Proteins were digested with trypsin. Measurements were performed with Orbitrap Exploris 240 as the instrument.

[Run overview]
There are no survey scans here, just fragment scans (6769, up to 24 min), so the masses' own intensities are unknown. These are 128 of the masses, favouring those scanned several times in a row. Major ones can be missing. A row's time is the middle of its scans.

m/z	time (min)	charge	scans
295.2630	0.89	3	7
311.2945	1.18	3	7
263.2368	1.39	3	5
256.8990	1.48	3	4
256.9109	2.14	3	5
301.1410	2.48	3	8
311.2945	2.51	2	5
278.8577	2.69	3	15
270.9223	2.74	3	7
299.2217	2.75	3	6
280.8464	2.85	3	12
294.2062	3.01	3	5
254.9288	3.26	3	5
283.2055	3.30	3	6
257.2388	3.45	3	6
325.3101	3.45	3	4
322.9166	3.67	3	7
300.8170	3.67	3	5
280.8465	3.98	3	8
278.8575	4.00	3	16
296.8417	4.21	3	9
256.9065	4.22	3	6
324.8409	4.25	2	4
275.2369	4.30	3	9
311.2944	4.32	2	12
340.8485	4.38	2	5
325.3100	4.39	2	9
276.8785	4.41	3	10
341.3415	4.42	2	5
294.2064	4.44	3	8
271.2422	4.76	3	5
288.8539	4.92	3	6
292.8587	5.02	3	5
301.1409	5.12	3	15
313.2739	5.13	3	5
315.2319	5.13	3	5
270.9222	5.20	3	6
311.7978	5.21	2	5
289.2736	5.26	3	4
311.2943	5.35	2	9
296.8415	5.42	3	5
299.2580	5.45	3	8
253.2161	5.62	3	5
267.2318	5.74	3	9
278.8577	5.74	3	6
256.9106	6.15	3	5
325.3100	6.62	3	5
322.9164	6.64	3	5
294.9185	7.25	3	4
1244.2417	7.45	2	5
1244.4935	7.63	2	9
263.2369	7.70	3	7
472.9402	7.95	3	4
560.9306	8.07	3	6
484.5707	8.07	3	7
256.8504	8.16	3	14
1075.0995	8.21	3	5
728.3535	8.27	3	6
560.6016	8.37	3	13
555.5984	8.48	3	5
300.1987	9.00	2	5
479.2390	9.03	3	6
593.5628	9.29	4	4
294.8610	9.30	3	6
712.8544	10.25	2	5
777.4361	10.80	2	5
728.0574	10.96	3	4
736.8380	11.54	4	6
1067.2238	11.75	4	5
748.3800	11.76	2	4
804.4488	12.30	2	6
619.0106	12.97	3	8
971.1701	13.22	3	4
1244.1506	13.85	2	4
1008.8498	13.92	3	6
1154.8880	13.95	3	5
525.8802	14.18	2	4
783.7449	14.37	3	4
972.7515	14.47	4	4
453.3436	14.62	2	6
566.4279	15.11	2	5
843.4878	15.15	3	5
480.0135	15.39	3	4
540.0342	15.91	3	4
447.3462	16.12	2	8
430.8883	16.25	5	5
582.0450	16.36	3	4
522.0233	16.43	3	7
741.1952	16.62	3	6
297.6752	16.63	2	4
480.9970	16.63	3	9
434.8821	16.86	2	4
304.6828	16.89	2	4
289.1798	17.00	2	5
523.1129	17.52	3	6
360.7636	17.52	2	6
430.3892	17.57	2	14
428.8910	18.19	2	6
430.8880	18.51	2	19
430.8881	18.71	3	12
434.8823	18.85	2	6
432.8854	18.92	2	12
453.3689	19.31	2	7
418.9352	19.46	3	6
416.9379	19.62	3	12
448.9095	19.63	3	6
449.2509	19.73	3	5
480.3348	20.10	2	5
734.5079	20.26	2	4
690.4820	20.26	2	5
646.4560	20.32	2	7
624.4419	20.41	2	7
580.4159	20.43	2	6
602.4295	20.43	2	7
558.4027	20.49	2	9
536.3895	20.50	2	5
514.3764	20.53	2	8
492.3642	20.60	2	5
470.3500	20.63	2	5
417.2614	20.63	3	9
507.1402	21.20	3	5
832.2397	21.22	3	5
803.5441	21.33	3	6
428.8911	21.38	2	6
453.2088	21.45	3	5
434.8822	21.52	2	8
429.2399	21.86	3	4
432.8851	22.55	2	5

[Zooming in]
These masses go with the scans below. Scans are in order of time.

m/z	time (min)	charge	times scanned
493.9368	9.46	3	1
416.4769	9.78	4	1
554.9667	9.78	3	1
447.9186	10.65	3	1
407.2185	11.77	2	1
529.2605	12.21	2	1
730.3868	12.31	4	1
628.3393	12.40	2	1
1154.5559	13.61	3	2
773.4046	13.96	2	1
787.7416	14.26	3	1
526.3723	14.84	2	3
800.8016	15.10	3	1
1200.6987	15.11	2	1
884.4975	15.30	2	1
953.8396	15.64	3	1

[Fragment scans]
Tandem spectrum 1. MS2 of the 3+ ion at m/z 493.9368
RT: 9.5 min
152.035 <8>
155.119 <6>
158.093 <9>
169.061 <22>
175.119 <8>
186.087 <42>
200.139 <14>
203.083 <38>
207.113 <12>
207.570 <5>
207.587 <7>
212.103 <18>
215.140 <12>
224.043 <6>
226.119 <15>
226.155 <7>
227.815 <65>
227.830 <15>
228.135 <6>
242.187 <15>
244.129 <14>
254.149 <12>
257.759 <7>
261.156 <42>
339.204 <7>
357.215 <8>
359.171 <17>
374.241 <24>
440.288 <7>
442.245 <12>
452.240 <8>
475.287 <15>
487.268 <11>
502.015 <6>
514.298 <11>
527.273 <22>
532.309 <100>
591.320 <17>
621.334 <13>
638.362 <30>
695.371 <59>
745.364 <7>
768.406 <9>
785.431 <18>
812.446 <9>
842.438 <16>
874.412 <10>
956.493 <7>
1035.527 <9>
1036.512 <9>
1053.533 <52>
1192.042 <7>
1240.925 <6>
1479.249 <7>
Identified fragments: y5 532.309, y6 695.371, y9 1053.533, y2 261.156, b2 186.087, b6 638.362, y3 374.241, y9^2 527.273, b2-NH3 169.061, b7 785.431, internal-PN 212.103, internal-PNF 359.171, y10^2 591.320, y7 842.438, y4 475.287, internal-IK 242.187, y2-NH3 244.129, internal-NI-CO 200.139, b6-NH3 621.334, b5-NH3^2 254.149, internal-TL 215.140, y5-H2O 514.298, internal-KPNF 487.268, y9-H2O 1035.527, y9-NH3 1036.512, b7-NH3 768.406, a2 158.093, y3-NH3 357.215, y8 956.493, internal-KP 226.155, internal-NI 228.135
Best candidate: ANIKPNFYGTLNK (prob. 99%)

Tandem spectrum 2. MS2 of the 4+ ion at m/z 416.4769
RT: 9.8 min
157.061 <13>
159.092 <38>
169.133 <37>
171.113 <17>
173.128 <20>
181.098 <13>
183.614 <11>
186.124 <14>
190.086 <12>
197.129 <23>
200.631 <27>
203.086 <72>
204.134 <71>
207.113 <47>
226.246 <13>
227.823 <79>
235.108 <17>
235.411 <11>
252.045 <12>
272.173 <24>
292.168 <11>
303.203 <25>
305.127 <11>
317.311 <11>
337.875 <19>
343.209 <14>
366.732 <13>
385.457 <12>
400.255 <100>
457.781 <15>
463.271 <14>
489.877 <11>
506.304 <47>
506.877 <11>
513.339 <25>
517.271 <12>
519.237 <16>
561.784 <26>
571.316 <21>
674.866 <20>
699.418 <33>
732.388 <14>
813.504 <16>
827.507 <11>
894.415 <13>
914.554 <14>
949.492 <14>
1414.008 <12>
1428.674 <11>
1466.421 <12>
Identified fragments: y4 400.255, y2 204.134, imm(W) 159.092, y6 699.418, y4^2 200.631, y5 513.339, y3 303.203, a2 173.128, y11^2 674.866, y2-H2O 186.124, y13^3 517.271, y7 827.507
Best candidate: ISNN[Deamidated]DKYKWLPVGK (prob. 80%) / ISN[Deamidated]NDKYKWLPVGK (prob. 10%)

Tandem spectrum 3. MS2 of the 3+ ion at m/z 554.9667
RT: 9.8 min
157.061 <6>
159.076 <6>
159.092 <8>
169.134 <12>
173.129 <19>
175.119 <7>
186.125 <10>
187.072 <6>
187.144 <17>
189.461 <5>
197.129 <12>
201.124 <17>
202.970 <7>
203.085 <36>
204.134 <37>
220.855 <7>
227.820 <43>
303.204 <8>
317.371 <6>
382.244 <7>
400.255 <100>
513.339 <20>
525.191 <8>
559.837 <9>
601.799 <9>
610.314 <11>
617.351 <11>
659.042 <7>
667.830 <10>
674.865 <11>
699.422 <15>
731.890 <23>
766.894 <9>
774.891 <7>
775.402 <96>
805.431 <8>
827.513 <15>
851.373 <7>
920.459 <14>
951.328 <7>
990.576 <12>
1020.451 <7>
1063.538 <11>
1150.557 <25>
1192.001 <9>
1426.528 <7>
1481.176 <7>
Identified fragments: y4 400.255, y13^2 775.402, y2 204.134, b9 1150.557, y12^2 731.890, y5 513.339, a2 173.129, b2 201.124, y6 699.422, y7 827.513, internal-PV 197.129, internal-PV-CO 169.134, y8 990.576, y11^2 674.865, y10^2 617.351, y2-H2O 186.125, y13-NH3^2 766.894, y9^2 559.837, y3 303.204, imm(W) 159.092, y4-H2O 382.244
Best candidate: ISNN[Deamidated]DKYKWLPVGK (prob. 90%) / ISN[Deamidated]NDKYKWLPVGK (prob. 5%)

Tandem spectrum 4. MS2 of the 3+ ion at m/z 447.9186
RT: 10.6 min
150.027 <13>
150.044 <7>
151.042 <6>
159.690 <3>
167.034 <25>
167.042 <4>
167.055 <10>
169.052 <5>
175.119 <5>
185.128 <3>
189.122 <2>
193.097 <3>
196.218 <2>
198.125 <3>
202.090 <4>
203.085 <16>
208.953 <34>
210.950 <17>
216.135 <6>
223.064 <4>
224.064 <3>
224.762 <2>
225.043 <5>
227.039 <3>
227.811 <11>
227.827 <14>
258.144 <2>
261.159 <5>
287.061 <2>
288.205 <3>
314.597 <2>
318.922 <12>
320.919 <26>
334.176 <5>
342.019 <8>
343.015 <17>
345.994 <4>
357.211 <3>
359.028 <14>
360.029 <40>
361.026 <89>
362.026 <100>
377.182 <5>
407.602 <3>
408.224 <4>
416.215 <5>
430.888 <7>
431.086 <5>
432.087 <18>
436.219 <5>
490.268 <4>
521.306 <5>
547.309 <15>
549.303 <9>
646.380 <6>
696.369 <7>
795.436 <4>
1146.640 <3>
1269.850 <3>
Identified fragments: y5 547.309, b5 549.303, b6 696.369, y6 646.380, b2 216.135, a5 521.306, b4 436.219, b7 795.436, a4 408.224, b2-H2O 198.125, y2 189.122
Best candidate: SKGYLFVKETGL (prob. 90%)

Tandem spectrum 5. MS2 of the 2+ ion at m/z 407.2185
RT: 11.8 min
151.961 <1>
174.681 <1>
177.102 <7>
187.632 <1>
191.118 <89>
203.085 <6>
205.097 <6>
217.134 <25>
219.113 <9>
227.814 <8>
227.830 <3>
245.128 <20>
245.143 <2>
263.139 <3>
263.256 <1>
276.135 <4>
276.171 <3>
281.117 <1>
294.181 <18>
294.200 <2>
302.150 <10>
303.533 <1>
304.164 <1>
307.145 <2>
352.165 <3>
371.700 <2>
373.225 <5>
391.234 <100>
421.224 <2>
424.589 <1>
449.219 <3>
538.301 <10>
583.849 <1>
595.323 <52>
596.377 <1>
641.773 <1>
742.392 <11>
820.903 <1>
Identified fragments: y3 391.234, a2 191.118, y5 595.323, internal-FP-CO 217.134, internal-FP 245.128, y2 294.181, y6 742.392, y4 538.301, internal-GFP 302.150, b2 219.113, internal-FG-CO 177.102, internal-FG 205.097, y3-H2O 373.225, b3 276.135, internal-FGFP 449.219, internal-FGF 352.165, y2-H2O 276.171, y6^2 371.700
Best candidate: AFGFPFK (prob. 99%)

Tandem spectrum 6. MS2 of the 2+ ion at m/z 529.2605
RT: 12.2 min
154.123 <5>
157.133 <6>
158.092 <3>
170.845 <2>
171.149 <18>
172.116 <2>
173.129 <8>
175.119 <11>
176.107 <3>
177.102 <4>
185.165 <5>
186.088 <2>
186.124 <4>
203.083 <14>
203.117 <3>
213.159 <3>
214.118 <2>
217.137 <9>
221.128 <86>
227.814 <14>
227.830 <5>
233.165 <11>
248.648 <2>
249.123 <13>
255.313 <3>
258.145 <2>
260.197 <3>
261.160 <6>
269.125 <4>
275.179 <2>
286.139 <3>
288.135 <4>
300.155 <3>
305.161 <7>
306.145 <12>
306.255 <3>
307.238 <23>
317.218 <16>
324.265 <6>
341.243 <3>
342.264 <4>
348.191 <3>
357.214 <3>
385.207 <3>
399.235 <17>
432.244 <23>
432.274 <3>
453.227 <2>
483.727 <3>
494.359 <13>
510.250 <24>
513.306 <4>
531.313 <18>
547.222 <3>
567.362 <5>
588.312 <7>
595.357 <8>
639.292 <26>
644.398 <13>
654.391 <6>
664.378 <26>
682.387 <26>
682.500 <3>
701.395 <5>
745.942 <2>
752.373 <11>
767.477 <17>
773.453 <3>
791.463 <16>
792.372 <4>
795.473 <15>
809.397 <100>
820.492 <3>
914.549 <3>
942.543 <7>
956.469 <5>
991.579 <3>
Identified fragments: y7 809.397, a2 221.128, y5 639.292, y4 510.250, b2 249.123, b3 306.145, y1 175.119, y6 752.373, y2-NH3 305.161, y8 956.469, b3-H2O 288.135, y7-NH3 792.372, internal-GLE 300.155, y1-NH3 158.092, y3 453.227
Best candidate: TFGLEGMFR (prob. 99%)

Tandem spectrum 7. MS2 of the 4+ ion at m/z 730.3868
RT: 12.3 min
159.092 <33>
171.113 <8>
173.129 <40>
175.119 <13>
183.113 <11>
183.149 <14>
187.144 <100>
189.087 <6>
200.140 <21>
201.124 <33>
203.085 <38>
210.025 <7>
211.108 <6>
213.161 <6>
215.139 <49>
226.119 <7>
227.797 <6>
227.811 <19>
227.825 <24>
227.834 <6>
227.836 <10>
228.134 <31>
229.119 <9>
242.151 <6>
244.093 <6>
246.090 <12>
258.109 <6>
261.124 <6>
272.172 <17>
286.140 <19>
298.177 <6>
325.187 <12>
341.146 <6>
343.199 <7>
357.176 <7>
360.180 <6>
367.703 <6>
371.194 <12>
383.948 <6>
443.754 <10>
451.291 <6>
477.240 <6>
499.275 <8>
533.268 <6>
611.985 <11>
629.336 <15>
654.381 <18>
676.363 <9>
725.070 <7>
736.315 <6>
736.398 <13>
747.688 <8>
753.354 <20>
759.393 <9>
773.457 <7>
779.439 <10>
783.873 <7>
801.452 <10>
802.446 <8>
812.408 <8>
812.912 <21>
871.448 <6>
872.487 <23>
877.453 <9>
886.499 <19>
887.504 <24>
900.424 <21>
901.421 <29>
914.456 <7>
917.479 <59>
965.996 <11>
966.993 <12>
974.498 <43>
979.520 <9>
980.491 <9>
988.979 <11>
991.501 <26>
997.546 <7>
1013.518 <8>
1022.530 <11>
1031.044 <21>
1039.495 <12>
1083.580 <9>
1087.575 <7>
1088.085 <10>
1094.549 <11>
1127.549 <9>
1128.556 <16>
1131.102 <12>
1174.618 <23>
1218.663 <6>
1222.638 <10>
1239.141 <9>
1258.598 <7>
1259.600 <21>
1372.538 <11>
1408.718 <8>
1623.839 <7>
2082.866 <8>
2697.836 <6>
Identified fragments: a2 187.144, y15^2 917.479, b2 215.139, y16^2 974.498, imm(W) 159.092, internal-AGV 228.134, y20^2 1174.618, y17^2 1031.044, internal-GVE 286.140, y1 175.119, y6 736.398, b4-H2O 325.187, y19^2 1131.102, y17-NH3^2 1022.530, y15^3 611.985, y9 1094.549, y16-NH3^2 965.996, y18^2 isotope 1088.085, y10 1222.638, y8 979.520, y21^2 1239.141, y13^2 812.408, y11 1408.718, internal-AGVE 357.176, b4 343.199, y18^2 1087.575, internal-LAG 242.151
Best candidate: TLAGVESSLLNPINTWKDKDEFIATR (prob. 99%)

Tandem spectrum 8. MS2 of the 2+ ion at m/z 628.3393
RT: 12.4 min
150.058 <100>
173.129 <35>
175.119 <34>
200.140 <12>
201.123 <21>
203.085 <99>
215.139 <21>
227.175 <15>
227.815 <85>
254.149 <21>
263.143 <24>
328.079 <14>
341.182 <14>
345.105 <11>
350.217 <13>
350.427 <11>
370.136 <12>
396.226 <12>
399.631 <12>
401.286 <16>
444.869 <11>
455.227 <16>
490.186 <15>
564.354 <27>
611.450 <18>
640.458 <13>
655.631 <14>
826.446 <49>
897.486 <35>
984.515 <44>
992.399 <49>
Identified fragments: y6 826.446, y8 984.515, y7 897.486, y1 175.119, y4 564.354, b3-H2O 254.149, y3 401.286, b4-H2O 341.182
Best candidate: ASLSAFDYIIR (prob. 99%)

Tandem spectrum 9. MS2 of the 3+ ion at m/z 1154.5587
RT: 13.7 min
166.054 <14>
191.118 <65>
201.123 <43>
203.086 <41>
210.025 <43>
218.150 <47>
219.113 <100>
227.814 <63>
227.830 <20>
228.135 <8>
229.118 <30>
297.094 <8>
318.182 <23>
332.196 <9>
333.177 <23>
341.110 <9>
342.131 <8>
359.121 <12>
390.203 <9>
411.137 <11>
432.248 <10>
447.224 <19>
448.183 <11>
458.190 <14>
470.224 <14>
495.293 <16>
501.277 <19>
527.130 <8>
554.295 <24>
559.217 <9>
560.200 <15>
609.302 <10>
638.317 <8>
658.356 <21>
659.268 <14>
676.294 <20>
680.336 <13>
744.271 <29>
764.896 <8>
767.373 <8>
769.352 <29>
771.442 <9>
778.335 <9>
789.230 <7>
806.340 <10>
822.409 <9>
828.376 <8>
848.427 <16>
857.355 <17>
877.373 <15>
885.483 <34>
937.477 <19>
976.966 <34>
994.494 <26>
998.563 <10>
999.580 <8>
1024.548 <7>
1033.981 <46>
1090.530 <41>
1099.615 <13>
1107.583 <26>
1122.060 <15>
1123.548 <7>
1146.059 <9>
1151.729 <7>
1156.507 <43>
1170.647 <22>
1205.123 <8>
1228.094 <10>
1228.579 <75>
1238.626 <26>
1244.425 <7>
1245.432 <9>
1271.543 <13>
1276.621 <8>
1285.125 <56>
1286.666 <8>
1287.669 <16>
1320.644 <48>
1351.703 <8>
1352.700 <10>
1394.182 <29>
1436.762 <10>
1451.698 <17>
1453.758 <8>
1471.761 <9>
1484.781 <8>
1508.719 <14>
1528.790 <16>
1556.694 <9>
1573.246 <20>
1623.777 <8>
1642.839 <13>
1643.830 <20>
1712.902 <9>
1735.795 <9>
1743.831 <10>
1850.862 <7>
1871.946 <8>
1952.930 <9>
Identified fragments: a2 201.123, y8 885.483, b2 229.118, y11 1170.647, y5 658.356, y15 isotope 1643.830, y14 1528.790, y4 495.293, y10 1099.615, y15 1642.839, y9 998.563, y13 1471.761, y6 771.442, y23-NH3^2 1205.123, y13-H2O 1453.758, y25-H2O^2 1351.703, y14^2 764.896
Best candidate: DLGNGNGNFFALNGSIEVNGWDATLGGLYYGKK (prob. 90%)

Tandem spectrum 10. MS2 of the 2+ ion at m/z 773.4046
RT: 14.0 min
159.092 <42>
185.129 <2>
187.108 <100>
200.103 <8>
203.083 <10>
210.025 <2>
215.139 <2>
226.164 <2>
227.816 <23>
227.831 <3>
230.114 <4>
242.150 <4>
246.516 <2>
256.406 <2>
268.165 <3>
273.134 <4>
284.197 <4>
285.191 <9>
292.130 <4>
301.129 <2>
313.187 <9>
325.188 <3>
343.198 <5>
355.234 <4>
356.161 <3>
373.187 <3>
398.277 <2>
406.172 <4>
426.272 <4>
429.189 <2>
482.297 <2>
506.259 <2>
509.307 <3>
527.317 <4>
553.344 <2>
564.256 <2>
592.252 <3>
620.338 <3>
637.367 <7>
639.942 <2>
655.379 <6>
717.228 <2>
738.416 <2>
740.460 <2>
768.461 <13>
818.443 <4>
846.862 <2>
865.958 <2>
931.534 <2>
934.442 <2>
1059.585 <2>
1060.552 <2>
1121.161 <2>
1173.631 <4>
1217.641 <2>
Identified fragments: y2 187.108, imm(W) 159.092, b8 768.461, b4 313.187, a4 285.191, b3 200.103, b7-H2O 637.367, b7 655.379, internal-LTQ 343.198, internal-AGLL 355.234, b5 426.272, internal-QI 242.150, internal-TQ 230.114, internal-YQ 292.130, b11 1173.631, b6 527.317, internal-NW-CO 273.134, internal-YQN 406.172, internal-GLL 284.197, internal-LTQ-H2O 325.188, y3 373.187, b6-H2O 509.307, internal-YQNW 592.252, b9 931.534, b10 1059.585, internal-TQIY 506.259, internal-NW 301.129, internal-LT 215.139, internal-QNW 429.189, a5 398.277
Best candidate: AAGLLTQIYQNWPA (prob. 99%)

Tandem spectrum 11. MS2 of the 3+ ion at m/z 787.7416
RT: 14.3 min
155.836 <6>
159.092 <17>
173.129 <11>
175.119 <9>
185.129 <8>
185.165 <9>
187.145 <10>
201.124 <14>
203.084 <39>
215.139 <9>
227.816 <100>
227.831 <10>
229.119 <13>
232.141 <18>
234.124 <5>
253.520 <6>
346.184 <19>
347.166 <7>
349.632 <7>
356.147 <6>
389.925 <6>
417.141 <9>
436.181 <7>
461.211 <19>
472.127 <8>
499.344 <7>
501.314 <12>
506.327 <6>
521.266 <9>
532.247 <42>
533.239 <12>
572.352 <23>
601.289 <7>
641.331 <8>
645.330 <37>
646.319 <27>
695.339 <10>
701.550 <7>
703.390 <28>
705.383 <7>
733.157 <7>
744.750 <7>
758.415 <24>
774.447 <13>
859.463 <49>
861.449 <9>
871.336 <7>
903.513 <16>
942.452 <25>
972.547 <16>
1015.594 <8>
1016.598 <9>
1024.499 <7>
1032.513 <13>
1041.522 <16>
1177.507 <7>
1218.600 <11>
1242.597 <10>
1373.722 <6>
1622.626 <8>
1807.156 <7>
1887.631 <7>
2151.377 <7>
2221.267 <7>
Identified fragments: y8 859.463, y5 532.247, y6 645.330, b9 942.452, y7 758.415, y3 346.184, y4 461.211, y2 232.141, b10 1041.522, y9 972.547, b12 1242.597, y1 175.119, a2 185.165, b6 641.331, b10-NH3 1024.499
Best candidate: VLGNEQTEAVSNFLTLLADNGR (prob. 99%)

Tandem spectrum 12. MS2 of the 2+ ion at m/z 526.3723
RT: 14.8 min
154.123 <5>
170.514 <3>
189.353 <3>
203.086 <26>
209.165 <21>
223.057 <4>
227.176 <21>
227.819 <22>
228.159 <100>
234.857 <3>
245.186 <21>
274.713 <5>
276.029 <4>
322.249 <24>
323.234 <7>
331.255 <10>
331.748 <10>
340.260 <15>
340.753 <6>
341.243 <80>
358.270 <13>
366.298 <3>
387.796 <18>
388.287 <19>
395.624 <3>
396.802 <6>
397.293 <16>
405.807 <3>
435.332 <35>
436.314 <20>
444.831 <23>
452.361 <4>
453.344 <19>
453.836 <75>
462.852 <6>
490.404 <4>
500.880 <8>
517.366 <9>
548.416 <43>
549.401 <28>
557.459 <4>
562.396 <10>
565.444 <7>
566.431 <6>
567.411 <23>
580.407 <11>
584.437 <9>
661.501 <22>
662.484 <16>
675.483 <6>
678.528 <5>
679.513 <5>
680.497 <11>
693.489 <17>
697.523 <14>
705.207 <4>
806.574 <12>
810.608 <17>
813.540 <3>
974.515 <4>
Identified fragments: nothing assigned
Best candidate: unknown

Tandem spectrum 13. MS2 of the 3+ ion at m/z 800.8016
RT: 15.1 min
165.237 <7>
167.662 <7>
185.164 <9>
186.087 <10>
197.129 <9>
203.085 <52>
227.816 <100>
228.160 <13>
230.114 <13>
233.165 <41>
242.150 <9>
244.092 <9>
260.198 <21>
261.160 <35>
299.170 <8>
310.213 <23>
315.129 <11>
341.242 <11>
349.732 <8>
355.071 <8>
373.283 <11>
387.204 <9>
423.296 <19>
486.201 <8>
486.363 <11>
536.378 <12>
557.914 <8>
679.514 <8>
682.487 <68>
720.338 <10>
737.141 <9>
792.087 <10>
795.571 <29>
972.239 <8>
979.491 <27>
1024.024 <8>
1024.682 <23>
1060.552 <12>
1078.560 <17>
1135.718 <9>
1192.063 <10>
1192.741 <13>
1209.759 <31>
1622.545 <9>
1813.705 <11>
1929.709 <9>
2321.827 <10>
Identified fragments: y6 682.487, a2 233.165, b2 261.160, y11 1209.759, y7 795.571, b9 979.491, y9 1024.682, internal-LPV 310.213, y2 260.198, internal-LPVL 423.296, b10 1078.560, internal-QT 230.114, y11-NH3 1192.741, internal-PVLII 536.378, b10-H2O 1060.552, internal-AQD 315.129, y3 373.283, y4 486.363, internal-GQ 186.087, y10-NH3 1135.718, internal-PV 197.129, internal-QL 242.150, internal-QD 244.092, internal-LGQ 299.170
Best candidate: FLLGSFAQDVLGQTQLPVLIIK (prob. 90%)

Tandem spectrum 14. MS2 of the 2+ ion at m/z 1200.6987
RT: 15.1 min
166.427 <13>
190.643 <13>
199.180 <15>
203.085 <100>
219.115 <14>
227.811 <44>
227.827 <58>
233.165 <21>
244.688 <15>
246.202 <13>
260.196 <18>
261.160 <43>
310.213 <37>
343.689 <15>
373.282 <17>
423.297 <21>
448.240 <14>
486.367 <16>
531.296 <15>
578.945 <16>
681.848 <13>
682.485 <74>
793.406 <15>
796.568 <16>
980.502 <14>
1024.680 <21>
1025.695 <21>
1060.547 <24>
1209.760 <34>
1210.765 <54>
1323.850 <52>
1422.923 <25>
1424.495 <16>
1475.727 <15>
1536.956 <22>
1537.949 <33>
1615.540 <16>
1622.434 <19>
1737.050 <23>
Same neutral mass as scan 13, in a different charge state and at about the same time. Shared peaks include that scan's b2, y2, y3, y4, y6, y9 and y11.
Identified fragments: y6 682.485, b2 261.160, internal-LPV 310.213, y11 1209.760, y14 isotope 1537.949, b10-H2O 1060.547, y14 1536.956, internal-LPVL 423.297, a2 233.165, y9 1024.680, y2 260.196, y3 373.282, y4 486.367
Best candidate: FLLGSFAQDVLGQTQLPVLIIK (prob. 90%)

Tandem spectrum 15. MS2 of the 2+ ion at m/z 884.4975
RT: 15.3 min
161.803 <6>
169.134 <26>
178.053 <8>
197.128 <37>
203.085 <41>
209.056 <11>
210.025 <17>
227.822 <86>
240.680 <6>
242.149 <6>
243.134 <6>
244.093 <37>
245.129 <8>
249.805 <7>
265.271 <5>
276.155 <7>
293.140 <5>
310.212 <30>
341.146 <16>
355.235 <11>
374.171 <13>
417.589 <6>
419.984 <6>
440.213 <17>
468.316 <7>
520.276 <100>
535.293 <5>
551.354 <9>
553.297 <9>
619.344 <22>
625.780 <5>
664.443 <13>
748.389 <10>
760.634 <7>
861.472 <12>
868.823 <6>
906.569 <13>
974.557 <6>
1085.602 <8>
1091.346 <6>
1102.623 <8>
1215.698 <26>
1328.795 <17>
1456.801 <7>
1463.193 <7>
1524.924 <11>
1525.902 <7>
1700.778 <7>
Identified fragments: y4 520.276, b2 244.093, internal-PV 197.128, internal-PVI 310.212, internal-PV-CO 169.134, y10 1215.698, y5 619.344, y11 1328.795, b4 440.213, b3 341.146, internal-PFE 374.171, internal-PVILQL 664.443, y7 861.472, internal-ILQ 355.235, y6 748.389, internal-PVILQ 551.354, b5 553.297, y9 1102.623, internal-PF 245.129, internal-ILQL 468.316, y2 276.155, y8 974.557, internal-LE 243.134, internal-LQ 242.149, b5-H2O 535.293
Best candidate: DQPVILQLLEVPFEK (prob. 99%)

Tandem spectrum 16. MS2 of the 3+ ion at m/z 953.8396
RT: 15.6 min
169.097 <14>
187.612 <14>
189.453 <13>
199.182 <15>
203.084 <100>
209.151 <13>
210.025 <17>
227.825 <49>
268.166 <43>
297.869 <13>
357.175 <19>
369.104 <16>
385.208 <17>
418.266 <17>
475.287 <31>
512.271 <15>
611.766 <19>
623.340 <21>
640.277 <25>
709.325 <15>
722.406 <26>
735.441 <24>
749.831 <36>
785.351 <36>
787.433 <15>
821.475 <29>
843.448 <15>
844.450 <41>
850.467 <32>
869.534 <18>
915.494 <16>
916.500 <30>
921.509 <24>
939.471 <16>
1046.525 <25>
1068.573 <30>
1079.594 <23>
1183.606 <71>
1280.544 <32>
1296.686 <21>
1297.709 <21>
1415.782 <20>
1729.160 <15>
Identified fragments: y11 1183.606, b3-H2O 268.166, y8 850.467, y5 475.287, y10 1068.573, y9 921.509, y7 735.441, internal-PLPTDV 623.340, y12 1296.686, internal-VADA 357.175, y4 418.266, internal-VVAD 385.208, internal-PTDVV 512.271, b2-H2O 169.097
Best candidate: VSVPLPTDVVVADAAEIDFADFLGSLAK (prob. 90%)
Likely co-fragmented peptide: FPDPM[Oxidation]M[Oxidation]NPYLGFAALLMAGIDGIQNK, 3+, precursor 952.80. Ions: y7 787.433, y8 844.450, y9 915.494, y10 1046.525

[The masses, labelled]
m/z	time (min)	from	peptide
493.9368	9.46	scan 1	ANIKPNFYGTLNK
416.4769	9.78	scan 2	ISNN[Deamidated]DKYKWLPVGK (uncertain)
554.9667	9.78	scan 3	ISNN[Deamidated]DKYKWLPVGK (site uncertain)
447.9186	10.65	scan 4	SKGYLFVKETGL
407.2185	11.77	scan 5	AFGFPFK
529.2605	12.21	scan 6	TFGLEGMFR
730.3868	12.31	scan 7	TLAGVESSLLNPINTWKDKDEFIATR
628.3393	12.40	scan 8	ASLSAFDYIIR
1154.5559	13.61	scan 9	DLGNGNGNFFALNGSIEVNGWDATLGGLYYGKK
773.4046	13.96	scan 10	AAGLLTQIYQNWPA
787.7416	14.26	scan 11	VLGNEQTEAVSNFLTLLADNGR
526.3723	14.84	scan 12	not assigned
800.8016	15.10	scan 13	FLLGSFAQDVLGQTQLPVLIIK
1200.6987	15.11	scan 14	FLLGSFAQDVLGQTQLPVLIIK
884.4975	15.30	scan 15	DQPVILQLLEVPFEK
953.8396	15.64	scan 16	VSVPLPTDVVVADAAEIDFADFLGSLAK